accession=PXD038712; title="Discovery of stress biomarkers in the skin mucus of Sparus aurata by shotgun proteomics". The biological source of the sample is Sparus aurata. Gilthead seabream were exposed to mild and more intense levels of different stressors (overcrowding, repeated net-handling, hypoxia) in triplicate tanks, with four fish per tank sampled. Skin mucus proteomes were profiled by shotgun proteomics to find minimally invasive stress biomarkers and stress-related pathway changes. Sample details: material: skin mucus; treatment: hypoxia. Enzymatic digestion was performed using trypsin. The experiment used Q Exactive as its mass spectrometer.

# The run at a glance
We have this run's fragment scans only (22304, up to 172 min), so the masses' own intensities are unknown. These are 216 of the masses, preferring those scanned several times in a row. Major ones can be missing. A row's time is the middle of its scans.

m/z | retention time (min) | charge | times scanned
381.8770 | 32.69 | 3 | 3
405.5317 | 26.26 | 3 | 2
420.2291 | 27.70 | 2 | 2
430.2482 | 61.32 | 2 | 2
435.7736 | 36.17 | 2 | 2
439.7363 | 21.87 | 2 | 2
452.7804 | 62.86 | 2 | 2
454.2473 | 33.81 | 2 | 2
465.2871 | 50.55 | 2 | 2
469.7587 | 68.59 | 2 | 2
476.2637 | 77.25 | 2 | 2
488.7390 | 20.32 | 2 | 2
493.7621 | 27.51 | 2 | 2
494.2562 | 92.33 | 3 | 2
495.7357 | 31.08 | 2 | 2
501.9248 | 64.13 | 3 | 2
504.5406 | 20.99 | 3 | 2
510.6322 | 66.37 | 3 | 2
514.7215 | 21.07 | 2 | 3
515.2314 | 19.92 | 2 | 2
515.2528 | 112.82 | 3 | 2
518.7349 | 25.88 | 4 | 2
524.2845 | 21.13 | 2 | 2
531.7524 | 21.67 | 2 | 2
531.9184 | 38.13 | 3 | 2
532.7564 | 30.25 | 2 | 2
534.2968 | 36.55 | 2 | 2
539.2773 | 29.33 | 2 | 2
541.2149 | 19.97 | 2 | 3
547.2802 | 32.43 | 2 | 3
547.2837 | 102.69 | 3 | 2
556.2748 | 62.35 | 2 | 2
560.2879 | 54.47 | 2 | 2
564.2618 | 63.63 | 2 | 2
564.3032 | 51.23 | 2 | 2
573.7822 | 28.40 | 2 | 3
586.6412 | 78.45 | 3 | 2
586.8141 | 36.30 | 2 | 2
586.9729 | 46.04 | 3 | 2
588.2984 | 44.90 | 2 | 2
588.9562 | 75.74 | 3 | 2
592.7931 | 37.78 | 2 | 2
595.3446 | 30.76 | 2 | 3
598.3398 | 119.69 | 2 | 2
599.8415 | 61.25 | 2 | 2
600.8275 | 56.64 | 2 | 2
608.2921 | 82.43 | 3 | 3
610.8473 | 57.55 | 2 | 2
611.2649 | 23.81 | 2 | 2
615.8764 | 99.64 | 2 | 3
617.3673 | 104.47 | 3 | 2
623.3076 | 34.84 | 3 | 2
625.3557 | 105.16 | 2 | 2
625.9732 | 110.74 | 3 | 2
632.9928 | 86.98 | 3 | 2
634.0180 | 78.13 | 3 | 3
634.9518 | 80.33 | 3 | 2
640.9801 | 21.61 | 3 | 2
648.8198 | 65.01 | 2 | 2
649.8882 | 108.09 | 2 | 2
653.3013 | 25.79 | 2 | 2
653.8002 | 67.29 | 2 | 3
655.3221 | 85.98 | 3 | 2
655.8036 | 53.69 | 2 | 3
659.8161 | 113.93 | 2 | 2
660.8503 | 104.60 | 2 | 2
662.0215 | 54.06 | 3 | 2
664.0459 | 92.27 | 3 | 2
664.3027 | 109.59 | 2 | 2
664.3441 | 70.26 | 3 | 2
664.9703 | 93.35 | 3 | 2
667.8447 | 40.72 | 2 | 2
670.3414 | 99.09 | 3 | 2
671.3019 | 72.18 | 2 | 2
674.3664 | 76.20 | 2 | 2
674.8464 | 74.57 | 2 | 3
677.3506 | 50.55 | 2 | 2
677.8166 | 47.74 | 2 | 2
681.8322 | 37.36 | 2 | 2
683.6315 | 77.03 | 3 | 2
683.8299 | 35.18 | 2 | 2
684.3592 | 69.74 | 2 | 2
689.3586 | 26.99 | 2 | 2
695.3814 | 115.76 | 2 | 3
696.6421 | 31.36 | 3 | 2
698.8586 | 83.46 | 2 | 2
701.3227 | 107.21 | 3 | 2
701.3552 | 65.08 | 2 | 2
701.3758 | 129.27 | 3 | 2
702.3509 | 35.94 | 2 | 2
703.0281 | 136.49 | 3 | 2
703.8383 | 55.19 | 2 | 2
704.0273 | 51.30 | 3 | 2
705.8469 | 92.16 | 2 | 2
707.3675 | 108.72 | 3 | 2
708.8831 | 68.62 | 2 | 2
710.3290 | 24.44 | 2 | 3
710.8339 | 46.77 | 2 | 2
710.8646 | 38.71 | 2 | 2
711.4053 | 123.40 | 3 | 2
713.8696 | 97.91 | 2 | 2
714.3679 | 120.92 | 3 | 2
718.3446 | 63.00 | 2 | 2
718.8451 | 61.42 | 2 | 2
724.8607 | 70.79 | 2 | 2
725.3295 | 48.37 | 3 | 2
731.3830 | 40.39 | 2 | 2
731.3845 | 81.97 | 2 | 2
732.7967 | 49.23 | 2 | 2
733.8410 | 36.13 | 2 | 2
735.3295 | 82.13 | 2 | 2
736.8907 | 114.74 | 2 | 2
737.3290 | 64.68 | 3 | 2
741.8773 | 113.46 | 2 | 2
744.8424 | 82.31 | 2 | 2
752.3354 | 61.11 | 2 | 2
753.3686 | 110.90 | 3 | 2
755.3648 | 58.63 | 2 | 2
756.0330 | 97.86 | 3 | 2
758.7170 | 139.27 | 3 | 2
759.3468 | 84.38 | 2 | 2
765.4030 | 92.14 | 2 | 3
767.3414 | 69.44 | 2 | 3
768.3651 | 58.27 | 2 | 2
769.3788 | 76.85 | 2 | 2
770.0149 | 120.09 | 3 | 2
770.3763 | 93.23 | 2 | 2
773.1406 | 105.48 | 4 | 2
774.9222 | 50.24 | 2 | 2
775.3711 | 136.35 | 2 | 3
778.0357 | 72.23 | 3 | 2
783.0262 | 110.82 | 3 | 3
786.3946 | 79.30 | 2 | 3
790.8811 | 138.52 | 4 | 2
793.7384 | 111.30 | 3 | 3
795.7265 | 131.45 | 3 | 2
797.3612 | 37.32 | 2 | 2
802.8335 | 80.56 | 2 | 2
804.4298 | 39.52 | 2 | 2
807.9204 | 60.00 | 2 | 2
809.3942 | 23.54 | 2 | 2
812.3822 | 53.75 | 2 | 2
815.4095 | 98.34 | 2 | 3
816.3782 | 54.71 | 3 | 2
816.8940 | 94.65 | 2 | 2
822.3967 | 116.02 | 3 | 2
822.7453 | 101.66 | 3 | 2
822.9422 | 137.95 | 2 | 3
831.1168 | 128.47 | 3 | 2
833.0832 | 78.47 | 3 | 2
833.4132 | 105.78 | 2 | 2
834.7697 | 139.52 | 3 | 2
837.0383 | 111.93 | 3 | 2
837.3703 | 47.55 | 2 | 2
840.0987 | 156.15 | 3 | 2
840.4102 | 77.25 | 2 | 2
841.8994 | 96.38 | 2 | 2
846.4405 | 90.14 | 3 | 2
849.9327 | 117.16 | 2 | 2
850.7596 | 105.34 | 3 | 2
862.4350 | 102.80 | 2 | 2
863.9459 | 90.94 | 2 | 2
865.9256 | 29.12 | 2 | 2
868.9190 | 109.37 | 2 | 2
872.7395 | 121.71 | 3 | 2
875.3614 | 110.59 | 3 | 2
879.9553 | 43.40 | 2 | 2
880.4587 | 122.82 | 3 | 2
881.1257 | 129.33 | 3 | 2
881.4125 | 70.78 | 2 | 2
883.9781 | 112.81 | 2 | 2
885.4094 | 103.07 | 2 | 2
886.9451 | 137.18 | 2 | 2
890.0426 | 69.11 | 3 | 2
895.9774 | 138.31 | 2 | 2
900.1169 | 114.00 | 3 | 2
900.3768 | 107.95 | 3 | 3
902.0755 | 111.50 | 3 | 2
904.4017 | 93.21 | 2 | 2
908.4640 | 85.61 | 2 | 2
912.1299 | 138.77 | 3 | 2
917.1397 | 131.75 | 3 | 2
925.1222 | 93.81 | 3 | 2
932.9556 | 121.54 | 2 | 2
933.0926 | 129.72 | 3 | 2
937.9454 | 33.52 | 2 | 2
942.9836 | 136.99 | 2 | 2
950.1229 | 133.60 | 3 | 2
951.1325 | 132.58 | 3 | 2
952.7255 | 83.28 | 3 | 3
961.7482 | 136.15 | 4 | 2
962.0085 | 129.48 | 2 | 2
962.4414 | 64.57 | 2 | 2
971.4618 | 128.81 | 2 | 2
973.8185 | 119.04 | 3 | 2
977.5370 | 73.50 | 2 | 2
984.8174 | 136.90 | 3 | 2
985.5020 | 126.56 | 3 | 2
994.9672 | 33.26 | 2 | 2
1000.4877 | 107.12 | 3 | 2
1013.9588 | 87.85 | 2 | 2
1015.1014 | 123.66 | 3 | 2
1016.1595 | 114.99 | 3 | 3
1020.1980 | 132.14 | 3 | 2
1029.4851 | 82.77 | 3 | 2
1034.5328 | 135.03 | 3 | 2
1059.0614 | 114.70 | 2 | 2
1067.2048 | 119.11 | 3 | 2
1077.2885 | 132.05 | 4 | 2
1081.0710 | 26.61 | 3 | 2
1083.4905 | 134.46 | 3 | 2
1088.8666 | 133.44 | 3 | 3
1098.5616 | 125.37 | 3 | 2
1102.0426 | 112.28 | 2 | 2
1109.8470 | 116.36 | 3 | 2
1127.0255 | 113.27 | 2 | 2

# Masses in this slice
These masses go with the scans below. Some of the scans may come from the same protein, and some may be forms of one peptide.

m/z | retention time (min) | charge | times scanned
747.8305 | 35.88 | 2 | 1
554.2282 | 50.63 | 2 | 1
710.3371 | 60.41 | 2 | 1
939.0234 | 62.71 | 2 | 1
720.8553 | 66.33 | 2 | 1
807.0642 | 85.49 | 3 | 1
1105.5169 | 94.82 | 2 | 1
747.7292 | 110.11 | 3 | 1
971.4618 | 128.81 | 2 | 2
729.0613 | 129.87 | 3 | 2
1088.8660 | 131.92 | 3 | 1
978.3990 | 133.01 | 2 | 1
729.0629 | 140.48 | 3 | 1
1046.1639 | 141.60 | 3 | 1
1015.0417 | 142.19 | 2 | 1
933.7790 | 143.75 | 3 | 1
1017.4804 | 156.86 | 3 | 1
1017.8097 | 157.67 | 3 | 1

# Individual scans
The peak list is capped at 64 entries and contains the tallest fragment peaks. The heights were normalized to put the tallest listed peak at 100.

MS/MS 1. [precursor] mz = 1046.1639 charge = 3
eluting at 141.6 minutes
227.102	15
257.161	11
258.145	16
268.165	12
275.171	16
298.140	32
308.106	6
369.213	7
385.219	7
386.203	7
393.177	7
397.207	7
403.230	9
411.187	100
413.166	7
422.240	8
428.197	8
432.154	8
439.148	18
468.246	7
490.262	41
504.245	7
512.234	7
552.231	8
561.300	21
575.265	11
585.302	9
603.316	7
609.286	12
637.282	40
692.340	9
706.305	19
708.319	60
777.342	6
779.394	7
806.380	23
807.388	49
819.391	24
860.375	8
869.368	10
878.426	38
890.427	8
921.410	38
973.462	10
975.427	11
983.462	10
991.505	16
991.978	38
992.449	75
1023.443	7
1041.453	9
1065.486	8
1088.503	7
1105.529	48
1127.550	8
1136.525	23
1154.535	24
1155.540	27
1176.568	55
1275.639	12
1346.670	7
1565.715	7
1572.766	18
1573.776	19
Matches: {"YTAPAVC[+57.0215]FMIPPTDPEAVAIADNMASQQK": "99%"}
Source protein: Periplakin (PPL, A0A671V0I1)
Peak labels:
227.102	15 internal PE
257.161	11 y2-H2O
258.145	16 y2-NH3
268.165	12 internal PAV
275.171	16 y2
298.140	32 internal PEA
308.106	6 internal C[+57.0215]F
369.213	7 none
385.219	7 y3-H2O
386.203	7 y3-NH3
393.177	7 none
397.207	7 internal PEAV
403.230	9 y3
411.187	100 internal PPTD
413.166	7 internal DPEA
422.240	8 none
428.197	8 internal PAVC[+57.0215]
432.154	8 internal ADNM
439.148	18 internal C[+57.0215]FM
468.246	7 internal PEAVA
490.262	41 y4
504.245	7 b5
512.234	7 none
552.231	8 internal C[+57.0215]FMI
561.300	21 y5
575.265	11 internal PAVC[+57.0215]F
585.302	9 b6-H2O
603.316	7 b6
609.286	12 none
637.282	40 internal PPTDPE
692.340	9 y6
706.305	19 internal PAVC[+57.0215]FM
708.319	60 none
777.342	6 none
779.394	7 none
806.380	23 y7
807.388	49 none
819.391	24 none
860.375	8 none
869.368	10 none
878.426	38 none
890.427	8 none
921.410	38 y8
973.462	10 none
975.427	11 y9-NH3
983.462	10 y19-NH3 2+
991.505	16 none
991.978	38 y19 2+
992.449	75 y9
1023.443	7 b9-H2O
1041.453	9 b9
1065.486	8 none
1088.503	7 y10-NH3
1105.529	48 y10
1127.550	8 none
1136.525	23 b10-H2O
1154.535	24 b10
1155.540	27 b10 isotope
1176.568	55 y11
1275.639	12 y12
1346.670	7 y13
1565.715	7 none
1572.766	18 y15
1573.776	19 y15 isotope

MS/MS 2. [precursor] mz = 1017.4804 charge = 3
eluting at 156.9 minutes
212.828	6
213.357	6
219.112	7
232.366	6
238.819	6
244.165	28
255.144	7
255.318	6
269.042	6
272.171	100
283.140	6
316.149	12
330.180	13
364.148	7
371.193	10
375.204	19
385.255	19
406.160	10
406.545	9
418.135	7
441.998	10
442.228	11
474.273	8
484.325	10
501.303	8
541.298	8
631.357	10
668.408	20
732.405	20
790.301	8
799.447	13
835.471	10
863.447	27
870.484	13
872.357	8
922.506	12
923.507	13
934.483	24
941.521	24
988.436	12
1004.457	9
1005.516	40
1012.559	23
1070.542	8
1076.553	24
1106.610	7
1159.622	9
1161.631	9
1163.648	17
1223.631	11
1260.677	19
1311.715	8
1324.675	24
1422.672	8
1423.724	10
Matches: {"SLDMDGNGVVSFEEFVTFAAAMTM[+15.9949]VLPR": "99%"}
Source protein: EF-hand domain-containing protein (A0A671W847)
Peak labels:
212.828	6 none
213.357	6 none
219.112	7 internal FA
232.366	6 none
238.819	6 none
244.165	28 none
255.144	7 y2-NH3
255.318	6 none
269.042	6 none
272.171	100 y2
283.140	6 none
316.149	12 b3
330.180	13 none
364.148	7 internal SFE
371.193	10 none
375.204	19 none
385.255	19 y3
406.160	10 internal FEE
406.545	9 none
418.135	7 internal MDGN
441.998	10 none
442.228	11 none
474.273	8 none
484.325	10 y4
501.303	8 none
541.298	8 none
631.357	10 y5
668.408	20 y6-CH4SO
732.405	20 y6
790.301	8 b8
799.447	13 y7-CH4SO
835.471	10 none
863.447	27 y7
870.484	13 y8-CH4SO
872.357	8 none
922.506	12 none
923.507	13 none
934.483	24 y8
941.521	24 y9-CH4SO
988.436	12 b10
1004.457	9 none
1005.516	40 y9
1012.559	23 y10-CH4SO
1070.542	8 none
1076.553	24 y10
1106.610	7 none
1159.622	9 y11-CH4SO
1161.631	9 none
1163.648	17 none
1223.631	11 y11
1260.677	19 y12-CH4SO
1311.715	8 none
1324.675	24 y12
1422.672	8 none
1423.724	10 y13
Further peaks fit a co-eluting peptide: GLVDGVTEADLVEALQEFGAISYVVVMPK (3+), giving y2 244.165, y3 375.204, b5 442.228, y4 474.273, b6 541.298, y7 835.471, y8 922.506, y11 1163.648

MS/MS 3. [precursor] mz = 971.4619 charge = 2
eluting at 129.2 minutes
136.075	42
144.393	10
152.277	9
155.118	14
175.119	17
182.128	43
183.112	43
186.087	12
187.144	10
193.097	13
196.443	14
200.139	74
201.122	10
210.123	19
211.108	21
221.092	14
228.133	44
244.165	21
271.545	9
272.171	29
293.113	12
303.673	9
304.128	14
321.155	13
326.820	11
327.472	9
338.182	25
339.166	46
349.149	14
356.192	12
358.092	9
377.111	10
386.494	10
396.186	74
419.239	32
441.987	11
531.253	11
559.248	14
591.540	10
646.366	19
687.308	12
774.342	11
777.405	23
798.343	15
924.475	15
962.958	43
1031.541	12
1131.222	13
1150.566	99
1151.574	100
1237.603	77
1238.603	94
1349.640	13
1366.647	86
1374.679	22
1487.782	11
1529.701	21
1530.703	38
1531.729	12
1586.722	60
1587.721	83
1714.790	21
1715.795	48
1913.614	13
Matches: {"QVQGYESPEFMNLFPR": "99%"}
Source protein: Macrophage-capping protein (CAPG, A0A671VU84)
Peak labels:
136.075	42 imm. Y
144.393	10 none
152.277	9 none
155.118	14 none
175.119	17 y1
182.128	43 none
183.112	43 none
186.087	12 internal QG
187.144	10 none
193.097	13 internal GY-CO
196.443	14 none
200.139	74 a2
201.122	10 none
210.123	19 b2-H2O
211.108	21 b2-NH3
221.092	14 internal GY
228.133	44 b2
244.165	21 none
271.545	9 none
272.171	29 y2
293.113	12 internal YE
303.673	9 none
304.128	14 none
321.155	13 none
326.820	11 none
327.472	9 none
338.182	25 b3-H2O
339.166	46 b3-NH3
349.149	14 internal QGY
356.192	12 b3
358.092	9 none
377.111	10 none
386.494	10 none
396.186	74 b4-NH3
419.239	32 y3
441.987	11 none
531.253	11 none
559.248	14 b5-NH3
591.540	10 none
646.366	19 y5
687.308	12 b6-H2O
774.342	11 b7-H2O
777.405	23 y6
798.343	15 none
924.475	15 y7
962.958	43 none
1031.541	12 none
1131.222	13 none
1150.566	99 y9
1151.574	100 y9 isotope
1237.603	77 y10
1238.603	94 y10 isotope
1349.640	13 none
1366.647	86 y11
1374.679	22 none
1487.782	11 none
1529.701	21 y12
1530.703	38 none
1531.729	12 none
1586.722	60 y13
1587.721	83 y13 isotope
1714.790	21 y14
1715.795	48 none
1913.614	13 none

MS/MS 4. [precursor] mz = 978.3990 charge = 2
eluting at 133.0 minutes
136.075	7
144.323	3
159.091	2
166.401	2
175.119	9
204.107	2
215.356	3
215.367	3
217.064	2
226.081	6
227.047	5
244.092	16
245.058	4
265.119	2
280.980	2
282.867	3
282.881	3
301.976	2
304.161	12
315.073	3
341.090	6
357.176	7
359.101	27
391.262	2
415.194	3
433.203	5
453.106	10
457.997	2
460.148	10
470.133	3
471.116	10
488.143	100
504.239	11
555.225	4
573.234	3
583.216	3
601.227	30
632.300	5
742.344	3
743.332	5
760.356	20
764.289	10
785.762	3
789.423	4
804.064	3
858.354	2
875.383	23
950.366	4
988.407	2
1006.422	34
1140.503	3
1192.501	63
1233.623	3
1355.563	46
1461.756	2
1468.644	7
Matches: {"C[+39.9949]TNELYWMDQQAEER": "75%", "something unlisted": "25%"}
Source protein: Periplakin (PPL, A0A671V0I1), if the peptide is right
Peak labels:
136.075	7 imm. Y
144.323	3 none
159.091	2 imm. W
166.401	2 none
175.119	9 y1
204.107	2 none
215.356	3 none
215.367	3 none
217.064	2 a2
226.081	6 internal NE-H2O
227.047	5 b2-H2O
244.092	16 internal NE
245.058	4 b2
265.119	2 none
280.980	2 none
282.867	3 none
282.881	3 none
301.976	2 none
304.161	12 y2
315.073	3 none
341.090	6 b3-H2O
357.176	7 internal NEL
359.101	27 b3
391.262	2 none
415.194	3 y3-H2O
433.203	5 y3
453.106	10 none
457.997	2 none
460.148	10 a4
470.133	3 b4-H2O
471.116	10 b4-NH3
488.143	100 b4
504.239	11 y4
555.225	4 none
573.234	3 a5
583.216	3 b5-H2O
601.227	30 b5
632.300	5 y5
742.344	3 y6-H2O
743.332	5 y6-NH3
760.356	20 y6
764.289	10 b6
785.762	3 none
789.423	4 none
804.064	3 none
858.354	2 y7-NH3
875.383	23 y7
950.366	4 b7
988.407	2 y8-H2O
1006.422	34 y8
1140.503	3 none
1192.501	63 y9
1233.623	3 none
1355.563	46 y10
1461.756	2 none
1468.644	7 y11

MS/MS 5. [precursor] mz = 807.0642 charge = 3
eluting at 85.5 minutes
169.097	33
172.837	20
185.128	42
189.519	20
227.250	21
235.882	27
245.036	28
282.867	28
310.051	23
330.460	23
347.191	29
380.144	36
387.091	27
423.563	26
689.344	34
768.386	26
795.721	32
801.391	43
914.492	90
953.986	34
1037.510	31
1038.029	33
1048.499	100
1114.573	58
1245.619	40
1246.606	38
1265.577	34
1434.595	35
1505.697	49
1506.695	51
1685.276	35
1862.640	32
Matches: {"EASDLLRSELMMEPKQVDAEK": "90%"}
Source protein: EF-hand domain-containing protein (A0A671W847)
Peak labels:
169.097	33 none
172.837	20 none
185.128	42 none
189.519	20 none
227.250	21 none
235.882	27 none
245.036	28 none
282.867	28 none
310.051	23 none
330.460	23 none
347.191	29 y3
380.144	36 none
387.091	27 none
423.563	26 none
689.344	34 y6
768.386	26 b7-NH3
795.721	32 none
801.391	43 precursor-NH3 3+
914.492	90 y8
953.986	34 none
1037.510	31 none
1038.029	33 none
1048.499	100 none
1114.573	58 b10
1245.619	40 b11
1246.606	38 none
1265.577	34 none
1434.595	35 none
1505.697	49 b13
1506.695	51 b13 isotope
1685.276	35 none
1862.640	32 none

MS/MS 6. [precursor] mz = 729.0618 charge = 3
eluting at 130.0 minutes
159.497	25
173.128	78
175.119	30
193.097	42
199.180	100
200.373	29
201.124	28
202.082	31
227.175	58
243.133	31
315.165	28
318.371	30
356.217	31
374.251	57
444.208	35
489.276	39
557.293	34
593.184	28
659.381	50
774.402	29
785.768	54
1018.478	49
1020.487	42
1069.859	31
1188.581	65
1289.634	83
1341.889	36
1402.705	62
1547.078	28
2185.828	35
Matches: {"ILNSLELLTGLDEDAVDAKR": "99%"}
Source protein: Periplakin (PPL, A0A671V0I1)
Peak labels:
159.497	25 none
173.128	78 internal SL-CO
175.119	30 y1
193.097	42 none
199.180	100 a2
200.373	29 none
201.124	28 internal SL
202.082	31 internal NS
227.175	58 b2
243.133	31 internal LE
315.165	28 internal LNS
318.371	30 none
356.217	31 internal LEL
374.251	57 y3
444.208	35 internal NSLE
489.276	39 y4
557.293	34 none
593.184	28 none
659.381	50 y6
774.402	29 y7
785.768	54 none
1018.478	49 y9
1020.487	42 none
1069.859	31 none
1188.581	65 y11
1289.634	83 y12
1341.889	36 none
1402.705	62 y13
1547.078	28 none
2185.828	35 none

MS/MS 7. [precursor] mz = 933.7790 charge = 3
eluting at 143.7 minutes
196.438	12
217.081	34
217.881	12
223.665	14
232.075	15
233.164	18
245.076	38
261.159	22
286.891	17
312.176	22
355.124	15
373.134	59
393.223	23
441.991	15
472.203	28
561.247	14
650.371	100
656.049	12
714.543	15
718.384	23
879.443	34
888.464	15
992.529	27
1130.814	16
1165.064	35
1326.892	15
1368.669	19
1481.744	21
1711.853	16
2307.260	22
Matches: {"DEQVAC[+57.0215]AMLATQLDNFLGGDPIQHR": "90%"}
Source protein: Macrophage-capping protein (CAPG, A0A671VU84)
Peak labels:
196.438	12 none
217.081	34 a2
217.881	12 none
223.665	14 none
232.075	15 internal AC[+57.0215]
233.164	18 internal FL-CO
245.076	38 b2
261.159	22 internal FL
286.891	17 none
312.176	22 y2
355.124	15 b3-H2O
373.134	59 b3
393.223	23 none
441.991	15 none
472.203	28 b4
561.247	14 none
650.371	100 y5
656.049	12 none
714.543	15 none
718.384	23 none
879.443	34 y8
888.464	15 none
992.529	27 y9
1130.814	16 none
1165.064	35 none
1326.892	15 none
1368.669	19 y12
1481.744	21 y13
1711.853	16 none
2307.260	22 none

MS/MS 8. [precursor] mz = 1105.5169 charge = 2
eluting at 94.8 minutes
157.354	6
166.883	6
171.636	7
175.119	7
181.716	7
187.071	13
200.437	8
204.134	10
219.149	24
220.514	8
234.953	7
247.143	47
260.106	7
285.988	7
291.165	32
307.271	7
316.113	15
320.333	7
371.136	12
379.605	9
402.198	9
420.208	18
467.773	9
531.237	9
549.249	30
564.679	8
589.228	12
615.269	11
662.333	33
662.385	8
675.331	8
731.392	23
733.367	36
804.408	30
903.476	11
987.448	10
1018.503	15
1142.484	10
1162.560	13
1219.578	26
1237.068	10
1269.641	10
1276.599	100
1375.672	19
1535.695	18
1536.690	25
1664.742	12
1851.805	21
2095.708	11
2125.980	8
Matches: {"VFIGEEC[+57.0215]VGGGSDVAALEESGK": "99%"}
Source protein: Glutaredoxin (thioltransferase) (GLRX, A0A671U4I7)
Peak labels:
157.354	6 none
166.883	6 none
171.636	7 none
175.119	7 none
181.716	7 none
187.071	13 internal GE
200.437	8 none
204.134	10 y2
219.149	24 a2
220.514	8 none
234.953	7 none
247.143	47 b2
260.106	7 internal C[+57.0215]V
285.988	7 none
291.165	32 y3
307.271	7 none
316.113	15 internal GEE
320.333	7 none
371.136	12 none
379.605	9 none
402.198	9 y4-H2O
420.208	18 y4
467.773	9 none
531.237	9 y5-H2O
549.249	30 y5
564.679	8 none
589.228	12 none
615.269	11 none
662.333	33 y6
662.385	8 none
675.331	8 b6
731.392	23 none
733.367	36 y7
804.408	30 y8
903.476	11 y9
987.448	10 none
1018.503	15 y10
1142.484	10 none
1162.560	13 y12
1219.578	26 y13
1237.068	10 none
1269.641	10 none
1276.599	100 y14
1375.672	19 y15
1535.695	18 y16
1536.690	25 y16 isotope
1664.742	12 y17
1851.805	21 none
2095.708	11 none
2125.980	8 none

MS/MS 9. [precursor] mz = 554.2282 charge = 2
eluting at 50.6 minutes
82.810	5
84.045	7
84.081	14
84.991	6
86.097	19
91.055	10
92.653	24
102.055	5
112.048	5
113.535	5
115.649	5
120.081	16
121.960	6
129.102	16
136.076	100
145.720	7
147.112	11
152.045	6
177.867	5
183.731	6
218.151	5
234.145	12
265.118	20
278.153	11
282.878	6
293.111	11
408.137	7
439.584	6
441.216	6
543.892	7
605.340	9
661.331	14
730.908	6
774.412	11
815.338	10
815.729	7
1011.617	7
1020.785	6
Matches: {"YEDMAGYMK": "99%"}
Source protein: 14-3-3 domain-containing protein (ywhaq, A0A671YNB7)
Peak labels:
82.810	5 none
84.045	7 imm. E-H2O
84.081	14 imm. K-NH3
84.991	6 none
86.097	19 none
91.055	10 none
92.653	24 none
102.055	5 imm. E
112.048	5 none
113.535	5 none
115.649	5 none
120.081	16 none
121.960	6 none
129.102	16 y1-H2O
136.076	100 imm. Y
145.720	7 none
147.112	11 y1
152.045	6 none
177.867	5 none
183.731	6 none
218.151	5 none
234.145	12 none
265.118	20 a2
278.153	11 y2
282.878	6 none
293.111	11 b2
408.137	7 b3
439.584	6 none
441.216	6 y3
543.892	7 none
605.340	9 none
661.331	14 none
730.908	6 none
774.412	11 none
815.338	10 y7
815.729	7 none
1011.617	7 none
1020.785	6 none

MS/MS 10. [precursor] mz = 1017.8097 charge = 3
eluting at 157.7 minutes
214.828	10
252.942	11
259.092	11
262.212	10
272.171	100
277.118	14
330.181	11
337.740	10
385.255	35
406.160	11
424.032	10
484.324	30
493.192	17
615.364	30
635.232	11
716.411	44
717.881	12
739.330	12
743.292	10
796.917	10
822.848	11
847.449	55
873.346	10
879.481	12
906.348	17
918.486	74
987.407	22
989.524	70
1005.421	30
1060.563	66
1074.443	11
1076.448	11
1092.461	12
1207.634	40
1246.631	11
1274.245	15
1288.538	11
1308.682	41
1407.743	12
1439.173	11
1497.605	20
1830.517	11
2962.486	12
Against scan 2, the neutral mass is about 0.99 Da heavier. Recurring here: that scan's y2, y3 and y4.
Matches: {"SLDM[+15.9949]DGN[+0.9840]GVVSFEEFVTFAAAMTMVLPR": "95%"}
Source protein: EF-hand domain-containing protein (A0A671W847)
Peak labels:
214.828	10 none
252.942	11 none
259.092	11 internal EE
262.212	10 none
272.171	100 y2
277.118	14 internal FE
330.181	11 none
337.740	10 none
385.255	35 y3
406.160	11 internal FEE
424.032	10 none
484.324	30 y4
493.192	17 internal SFEE
615.364	30 y5
635.232	11 b6
716.411	44 y6
717.881	12 none
739.330	12 none
743.292	10 none
796.917	10 none
822.848	11 none
847.449	55 y7
873.346	10 none
879.481	12 none
906.348	17 b9
918.486	74 y8
987.407	22 b10-H2O
989.524	70 y9
1005.421	30 b10
1060.563	66 y10
1074.443	11 b11-H2O
1076.448	11 none
1092.461	12 b11
1207.634	40 y11
1246.631	11 none
1274.245	15 none
1288.538	11 none
1308.682	41 y12
1407.743	12 y13
1439.173	11 none
1497.605	20 b14
1830.517	11 none
2962.486	12 none

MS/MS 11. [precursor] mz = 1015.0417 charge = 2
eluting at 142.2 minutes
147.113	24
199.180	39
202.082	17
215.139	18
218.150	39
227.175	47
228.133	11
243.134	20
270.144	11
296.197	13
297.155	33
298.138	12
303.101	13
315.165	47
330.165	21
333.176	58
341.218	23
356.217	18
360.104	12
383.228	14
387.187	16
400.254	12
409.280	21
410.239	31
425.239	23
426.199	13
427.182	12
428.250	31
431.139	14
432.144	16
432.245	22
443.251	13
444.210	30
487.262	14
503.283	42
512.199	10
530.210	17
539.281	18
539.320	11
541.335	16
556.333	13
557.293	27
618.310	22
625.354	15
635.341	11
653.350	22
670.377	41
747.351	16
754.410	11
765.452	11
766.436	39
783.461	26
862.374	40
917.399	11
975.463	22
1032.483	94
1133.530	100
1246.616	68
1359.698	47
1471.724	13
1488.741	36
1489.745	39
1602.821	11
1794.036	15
Compared with scan 6, the neutral mass is about 156.09 Da lighter. Shared peaks include that scan's b2. Moved by the same mass: that scan's y3 to 218.150 (y2 here), y4 to 333.176 (y3 here), y6 to 503.283 (y5 here), y7 to 618.310 (y6 here), y9 to 862.374 (y8 here).
Matches: {"ILNSLELLTGLDEDAVDAK": "99%"}
Source protein: Periplakin (PPL, A0A671V0I1)
Peak labels:
147.113	24 y1
199.180	39 a2
202.082	17 internal NS
215.139	18 internal LT
218.150	39 y2
227.175	47 b2
228.133	11 internal LN
243.134	20 internal LE
270.144	11 none
296.197	13 none
297.155	33 none
298.138	12 none
303.101	13 none
315.165	47 y3-H2O
330.165	21 internal SLE
333.176	58 y3
341.218	23 b3
356.217	18 internal LEL
360.104	12 internal DED
383.228	14 none
387.187	16 internal TGLD
400.254	12 a4
409.280	21 none
410.239	31 b4-H2O
425.239	23 none
426.199	13 none
427.182	12 none
428.250	31 b4
431.139	14 internal DEDA
432.144	16 none
432.245	22 y4
443.251	13 internal SLEL
444.210	30 internal NSLE
487.262	14 none
503.283	42 y5
512.199	10 none
530.210	17 none
539.281	18 none
539.320	11 none
541.335	16 b5
556.333	13 none
557.293	27 none
618.310	22 y6
625.354	15 none
635.341	11 none
653.350	22 b6-NH3
670.377	41 b6
747.351	16 y7
754.410	11 none
765.452	11 b7-H2O
766.436	39 b7-NH3
783.461	26 b7
862.374	40 y8
917.399	11 none
975.463	22 y9
1032.483	94 y10
1133.530	100 y11
1246.616	68 y12
1359.698	47 y13
1471.724	13 y14-NH3
1488.741	36 y14
1489.745	39 y14 isotope
1602.821	11 none
1794.036	15 none

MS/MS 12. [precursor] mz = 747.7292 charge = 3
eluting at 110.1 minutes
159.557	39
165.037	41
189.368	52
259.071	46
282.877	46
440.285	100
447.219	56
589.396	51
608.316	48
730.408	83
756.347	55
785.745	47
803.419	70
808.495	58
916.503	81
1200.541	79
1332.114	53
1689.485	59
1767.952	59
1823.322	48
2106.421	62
Matches: {"ASESGPVQSAGTQVLVLGLDGAGK": "60%", "something unlisted": "40%"}
Source protein: ADP-ribosylation factor-like 9 (arl9, A0A671UW07), if the peptide is right
Peak labels:
159.557	39 none
165.037	41 none
189.368	52 none
259.071	46 none
282.877	46 none
440.285	100 internal QVLV
447.219	56 y5
589.396	51 none
608.316	48 none
730.408	83 y8
756.347	55 b8
785.745	47 none
803.419	70 none
808.495	58 none
916.503	81 none
1200.541	79 b13
1332.114	53 none
1689.485	59 none
1767.952	59 none
1823.322	48 none
2106.421	62 none

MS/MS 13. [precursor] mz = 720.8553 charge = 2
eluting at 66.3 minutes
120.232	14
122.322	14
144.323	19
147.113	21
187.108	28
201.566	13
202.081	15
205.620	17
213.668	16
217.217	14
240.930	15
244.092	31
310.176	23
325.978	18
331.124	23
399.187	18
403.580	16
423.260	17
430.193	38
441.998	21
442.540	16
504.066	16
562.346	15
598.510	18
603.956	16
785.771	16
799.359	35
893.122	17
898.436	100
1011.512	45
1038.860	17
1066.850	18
Matches: {"VSNEIVDTC[+57.0215]LYK": "99%"}
Source protein: Protein phosphatase 1A (PPM1A, A0A671WF98)
Peak labels:
120.232	14 none
122.322	14 none
144.323	19 none
147.113	21 y1
187.108	28 b2
201.566	13 none
202.081	15 internal SN
205.620	17 none
213.668	16 none
217.217	14 none
240.930	15 none
244.092	31 internal NE
310.176	23 y2
325.978	18 none
331.124	23 internal SNE
399.187	18 none
403.580	16 none
423.260	17 y3
430.193	38 b4
441.998	21 none
442.540	16 none
504.066	16 none
562.346	15 none
598.510	18 none
603.956	16 none
785.771	16 none
799.359	35 y6
893.122	17 none
898.436	100 y7
1011.512	45 y8
1038.860	17 none
1066.850	18 none

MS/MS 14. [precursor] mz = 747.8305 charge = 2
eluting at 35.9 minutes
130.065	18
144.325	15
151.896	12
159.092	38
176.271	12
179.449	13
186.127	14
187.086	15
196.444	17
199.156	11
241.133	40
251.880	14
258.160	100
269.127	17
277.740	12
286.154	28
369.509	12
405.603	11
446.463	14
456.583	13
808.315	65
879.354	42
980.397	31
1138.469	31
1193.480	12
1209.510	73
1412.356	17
Matches: {"WVAGTTAGGC[+57.0215]MNNR": "90%"}
Source protein: Calpain-1 catalytic subunit-like (LOC115565931, A0A671WT99)
Peak labels:
130.065	18 none
144.325	15 none
151.896	12 none
159.092	38 imm. W
176.271	12 none
179.449	13 none
186.127	14 none
187.086	15 none
196.444	17 none
199.156	11 none
241.133	40 none
251.880	14 none
258.160	100 a2
269.127	17 none
277.740	12 none
286.154	28 b2
369.509	12 none
405.603	11 none
446.463	14 none
456.583	13 none
808.315	65 y7
879.354	42 y8
980.397	31 y9
1138.469	31 y11
1193.480	12 none
1209.510	73 y12
1412.356	17 none

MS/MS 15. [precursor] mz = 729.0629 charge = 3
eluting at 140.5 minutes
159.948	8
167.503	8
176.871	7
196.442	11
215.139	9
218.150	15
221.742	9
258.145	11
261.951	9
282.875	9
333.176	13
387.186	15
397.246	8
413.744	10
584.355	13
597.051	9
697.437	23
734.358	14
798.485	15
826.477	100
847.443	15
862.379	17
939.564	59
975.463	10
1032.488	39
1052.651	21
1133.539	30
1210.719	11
Compared with scan 11, this peptide measures about 156.10 Da heavier. The peaks in common include that scan's y2, y3, y8, y9, y10 and y11. Moved by the same mass: scan 11's b4 to 584.355 (b5 here), b5 to 697.437 (b6 here), b6 to 826.477 (b7 here), b7 to 939.564 (b8 here).
Matches: {"RILNSLELLTGLDEDAVDAK": "99%"}
Source protein: Periplakin (PPL, A0A671V0I1)
Peak labels:
159.948	8 none
167.503	8 none
176.871	7 none
196.442	11 none
215.139	9 internal LT
218.150	15 y2
221.742	9 none
258.145	11 none
261.951	9 none
282.875	9 none
333.176	13 y3
387.186	15 internal TGLD
397.246	8 none
413.744	10 b7 2+
584.355	13 b5
597.051	9 none
697.437	23 b6
734.358	14 none
798.485	15 a7
826.477	100 b7
847.443	15 none
862.379	17 y8
939.564	59 b8
975.463	10 y9
1032.488	39 y10
1052.651	21 b9
1133.539	30 y11
1210.719	11 b11

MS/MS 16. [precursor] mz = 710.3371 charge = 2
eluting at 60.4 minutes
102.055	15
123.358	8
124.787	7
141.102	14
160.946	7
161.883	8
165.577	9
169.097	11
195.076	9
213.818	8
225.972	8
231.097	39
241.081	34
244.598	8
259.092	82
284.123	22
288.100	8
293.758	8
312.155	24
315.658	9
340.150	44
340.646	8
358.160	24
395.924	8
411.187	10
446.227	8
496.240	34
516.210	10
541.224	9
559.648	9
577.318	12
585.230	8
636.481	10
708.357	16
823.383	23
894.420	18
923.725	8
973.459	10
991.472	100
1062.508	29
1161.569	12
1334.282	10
Matches: {"EEVAPADMTSLEK": "99%"}
Source protein: Periplakin (PPL, A0A671V0I1)
Peak labels:
102.055	15 a1
123.358	8 none
124.787	7 none
141.102	14 internal AP-CO
160.946	7 none
161.883	8 none
165.577	9 none
169.097	11 internal AP
195.076	9 none
213.818	8 none
225.972	8 none
231.097	39 a2
241.081	34 b2-H2O
244.598	8 none
259.092	82 b2
284.123	22 internal PAD
288.100	8 none
293.758	8 none
312.155	24 none
315.658	9 none
340.150	44 b3-H2O
340.646	8 none
358.160	24 b3
395.924	8 none
411.187	10 b4-H2O
446.227	8 none
496.240	34 y9 2+
516.210	10 internal PADMT
541.224	9 none
559.648	9 none
577.318	12 y5
585.230	8 none
636.481	10 none
708.357	16 y6
823.383	23 y7
894.420	18 y8
923.725	8 none
973.459	10 y9-H2O
991.472	100 y9
1062.508	29 y10
1161.569	12 y11
1334.282	10 none

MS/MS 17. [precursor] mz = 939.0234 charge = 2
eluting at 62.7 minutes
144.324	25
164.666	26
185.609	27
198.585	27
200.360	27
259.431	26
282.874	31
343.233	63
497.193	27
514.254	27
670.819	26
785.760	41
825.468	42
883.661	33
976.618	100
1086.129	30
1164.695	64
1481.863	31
Matches: {"VEPASTQSTPVVAAPVPVK": "60%", "something unlisted": "40%"}
Source protein: Ribosome binding protein 1a (RRBP1, A0A671YV38), if the peptide is right
Peak labels:
144.324	25 none
164.666	26 none
185.609	27 none
198.585	27 none
200.360	27 none
259.431	26 none
282.874	31 none
343.233	63 y3
497.193	27 none
514.254	27 none
670.819	26 none
785.760	41 none
825.468	42 none
883.661	33 none
976.618	100 y10
1086.129	30 none
1164.695	64 y12
1481.863	31 none

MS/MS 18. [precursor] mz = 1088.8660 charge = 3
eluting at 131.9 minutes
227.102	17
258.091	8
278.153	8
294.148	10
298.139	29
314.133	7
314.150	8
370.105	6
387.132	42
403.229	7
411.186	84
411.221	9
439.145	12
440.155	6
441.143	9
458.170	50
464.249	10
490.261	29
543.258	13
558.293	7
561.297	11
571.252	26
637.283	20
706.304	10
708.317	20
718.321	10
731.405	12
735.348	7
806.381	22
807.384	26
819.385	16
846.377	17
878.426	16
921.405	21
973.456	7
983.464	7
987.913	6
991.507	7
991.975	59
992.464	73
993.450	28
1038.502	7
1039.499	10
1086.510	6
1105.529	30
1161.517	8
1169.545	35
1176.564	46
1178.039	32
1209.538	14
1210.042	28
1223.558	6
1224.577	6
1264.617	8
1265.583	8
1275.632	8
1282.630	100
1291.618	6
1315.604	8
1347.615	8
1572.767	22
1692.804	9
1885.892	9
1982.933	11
Compared with scan 1, this peptide measures about 128.11 Da heavier. Recurring here: that scan's y4, y7, y8, y10, y11, y12, y15 and y19 2+. Moved by the same mass: that scan's b6 to 731.405 (b7 here), b9 to 1169.545 (b10 here), b10 to 1282.630 (b11 here).
Matches: {"KYTAPAVC[+57.0215]FMIPPTDPEAVAIADNMASQQK": "99%"}
Source protein: Periplakin (PPL, A0A671V0I1)
Peak labels:
227.102	17 internal PE
258.091	8 none
278.153	8 none
294.148	10 none
298.139	29 internal PEA
314.133	7 internal PTD
314.150	8 none
370.105	6 none
387.132	42 none
403.229	7 y3
411.186	84 internal PPTD
411.221	9 none
439.145	12 internal C[+57.0215]FM
440.155	6 none
441.143	9 none
458.170	50 none
464.249	10 b4
490.261	29 y4
543.258	13 none
558.293	7 none
561.297	11 b5
571.252	26 none
637.283	20 internal PPTDPE
706.304	10 internal PAVC[+57.0215]FM
708.317	20 none
718.321	10 none
731.405	12 b7
735.348	7 none
806.381	22 y7
807.384	26 none
819.385	16 none
846.377	17 none
878.426	16 none
921.405	21 y8
973.456	7 none
983.464	7 y19-NH3 2+
987.913	6 none
991.507	7 none
991.975	59 y19 2+
992.464	73 none
993.450	28 none
1038.502	7 b9
1039.499	10 none
1086.510	6 none
1105.529	30 y10
1161.517	8 none
1169.545	35 b10
1176.564	46 y11
1178.039	32 none
1209.538	14 none
1210.042	28 none
1223.558	6 none
1224.577	6 none
1264.617	8 b11-H2O
1265.583	8 none
1275.632	8 y12
1282.630	100 b11
1291.618	6 none
1315.604	8 none
1347.615	8 none
1572.767	22 y15
1692.804	9 b15
1885.892	9 y18
1982.933	11 y19

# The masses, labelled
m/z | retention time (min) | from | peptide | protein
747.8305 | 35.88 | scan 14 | WVAGTTAGGC[+57.0215]MNNR | Calpain-1 catalytic subunit-like (A0A671WT99)
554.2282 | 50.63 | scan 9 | YEDMAGYMK | ywhaq
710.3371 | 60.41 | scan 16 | EEVAPADMTSLEK | PPL
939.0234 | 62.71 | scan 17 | VEPASTQSTPVVAAPVPVK (uncertain) | RRBP1, if the peptide is right
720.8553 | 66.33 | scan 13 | VSNEIVDTC[+57.0215]LYK | PPM1A
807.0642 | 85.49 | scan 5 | EASDLLRSELMMEPKQVDAEK | EF-hand domain-containing protein (A0A671W847)
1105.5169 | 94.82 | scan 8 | VFIGEEC[+57.0215]VGGGSDVAALEESGK | GLRX
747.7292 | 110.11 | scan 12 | ASESGPVQSAGTQVLVLGLDGAGK (uncertain) | arl9, if the peptide is right
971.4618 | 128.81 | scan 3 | QVQGYESPEFMNLFPR | CAPG
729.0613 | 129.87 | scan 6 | ILNSLELLTGLDEDAVDAKR | PPL
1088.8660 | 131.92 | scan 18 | KYTAPAVC[+57.0215]FMIPPTDPEAVAIADNMASQQK | PPL
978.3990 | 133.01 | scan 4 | C[+39.9949]TNELYWMDQQAEER (uncertain) | PPL, if the peptide is right
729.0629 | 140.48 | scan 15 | RILNSLELLTGLDEDAVDAK | PPL
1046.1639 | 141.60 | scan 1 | YTAPAVC[+57.0215]FMIPPTDPEAVAIADNMASQQK | PPL
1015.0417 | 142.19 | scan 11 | ILNSLELLTGLDEDAVDAK | PPL
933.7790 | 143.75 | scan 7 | DEQVAC[+57.0215]AMLATQLDNFLGGDPIQHR | CAPG
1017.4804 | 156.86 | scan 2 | SLDMDGNGVVSFEEFVTFAAAMTM[+15.9949]VLPR | EF-hand domain-containing protein (A0A671W847)
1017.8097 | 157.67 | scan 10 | SLDM[+15.9949]DGN[+0.9840]GVVSFEEFVTFAAAMTMVLPR | EF-hand domain-containing protein (A0A671W847)

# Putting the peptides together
- Scans 1, 6, 11, 15, 16 and 18: 6 peptides of Periplakin (PPL, A0A671V0I1). These scans cover residues 70-90, 438-467 and 638-650 of its 1758 residues. Scan 4 may belong here too.
- Scans 2, 5 and 10: 2 peptides of EF-hand domain-containing protein (A0A671W847). These scans cover residues 32-52 and 56-83 of its 88 residues.
- Scans 3 and 7: 2 peptides of Macrophage-capping protein (CAPG, A0A671VU84). These scans cover residues 88-128 of its 361 residues.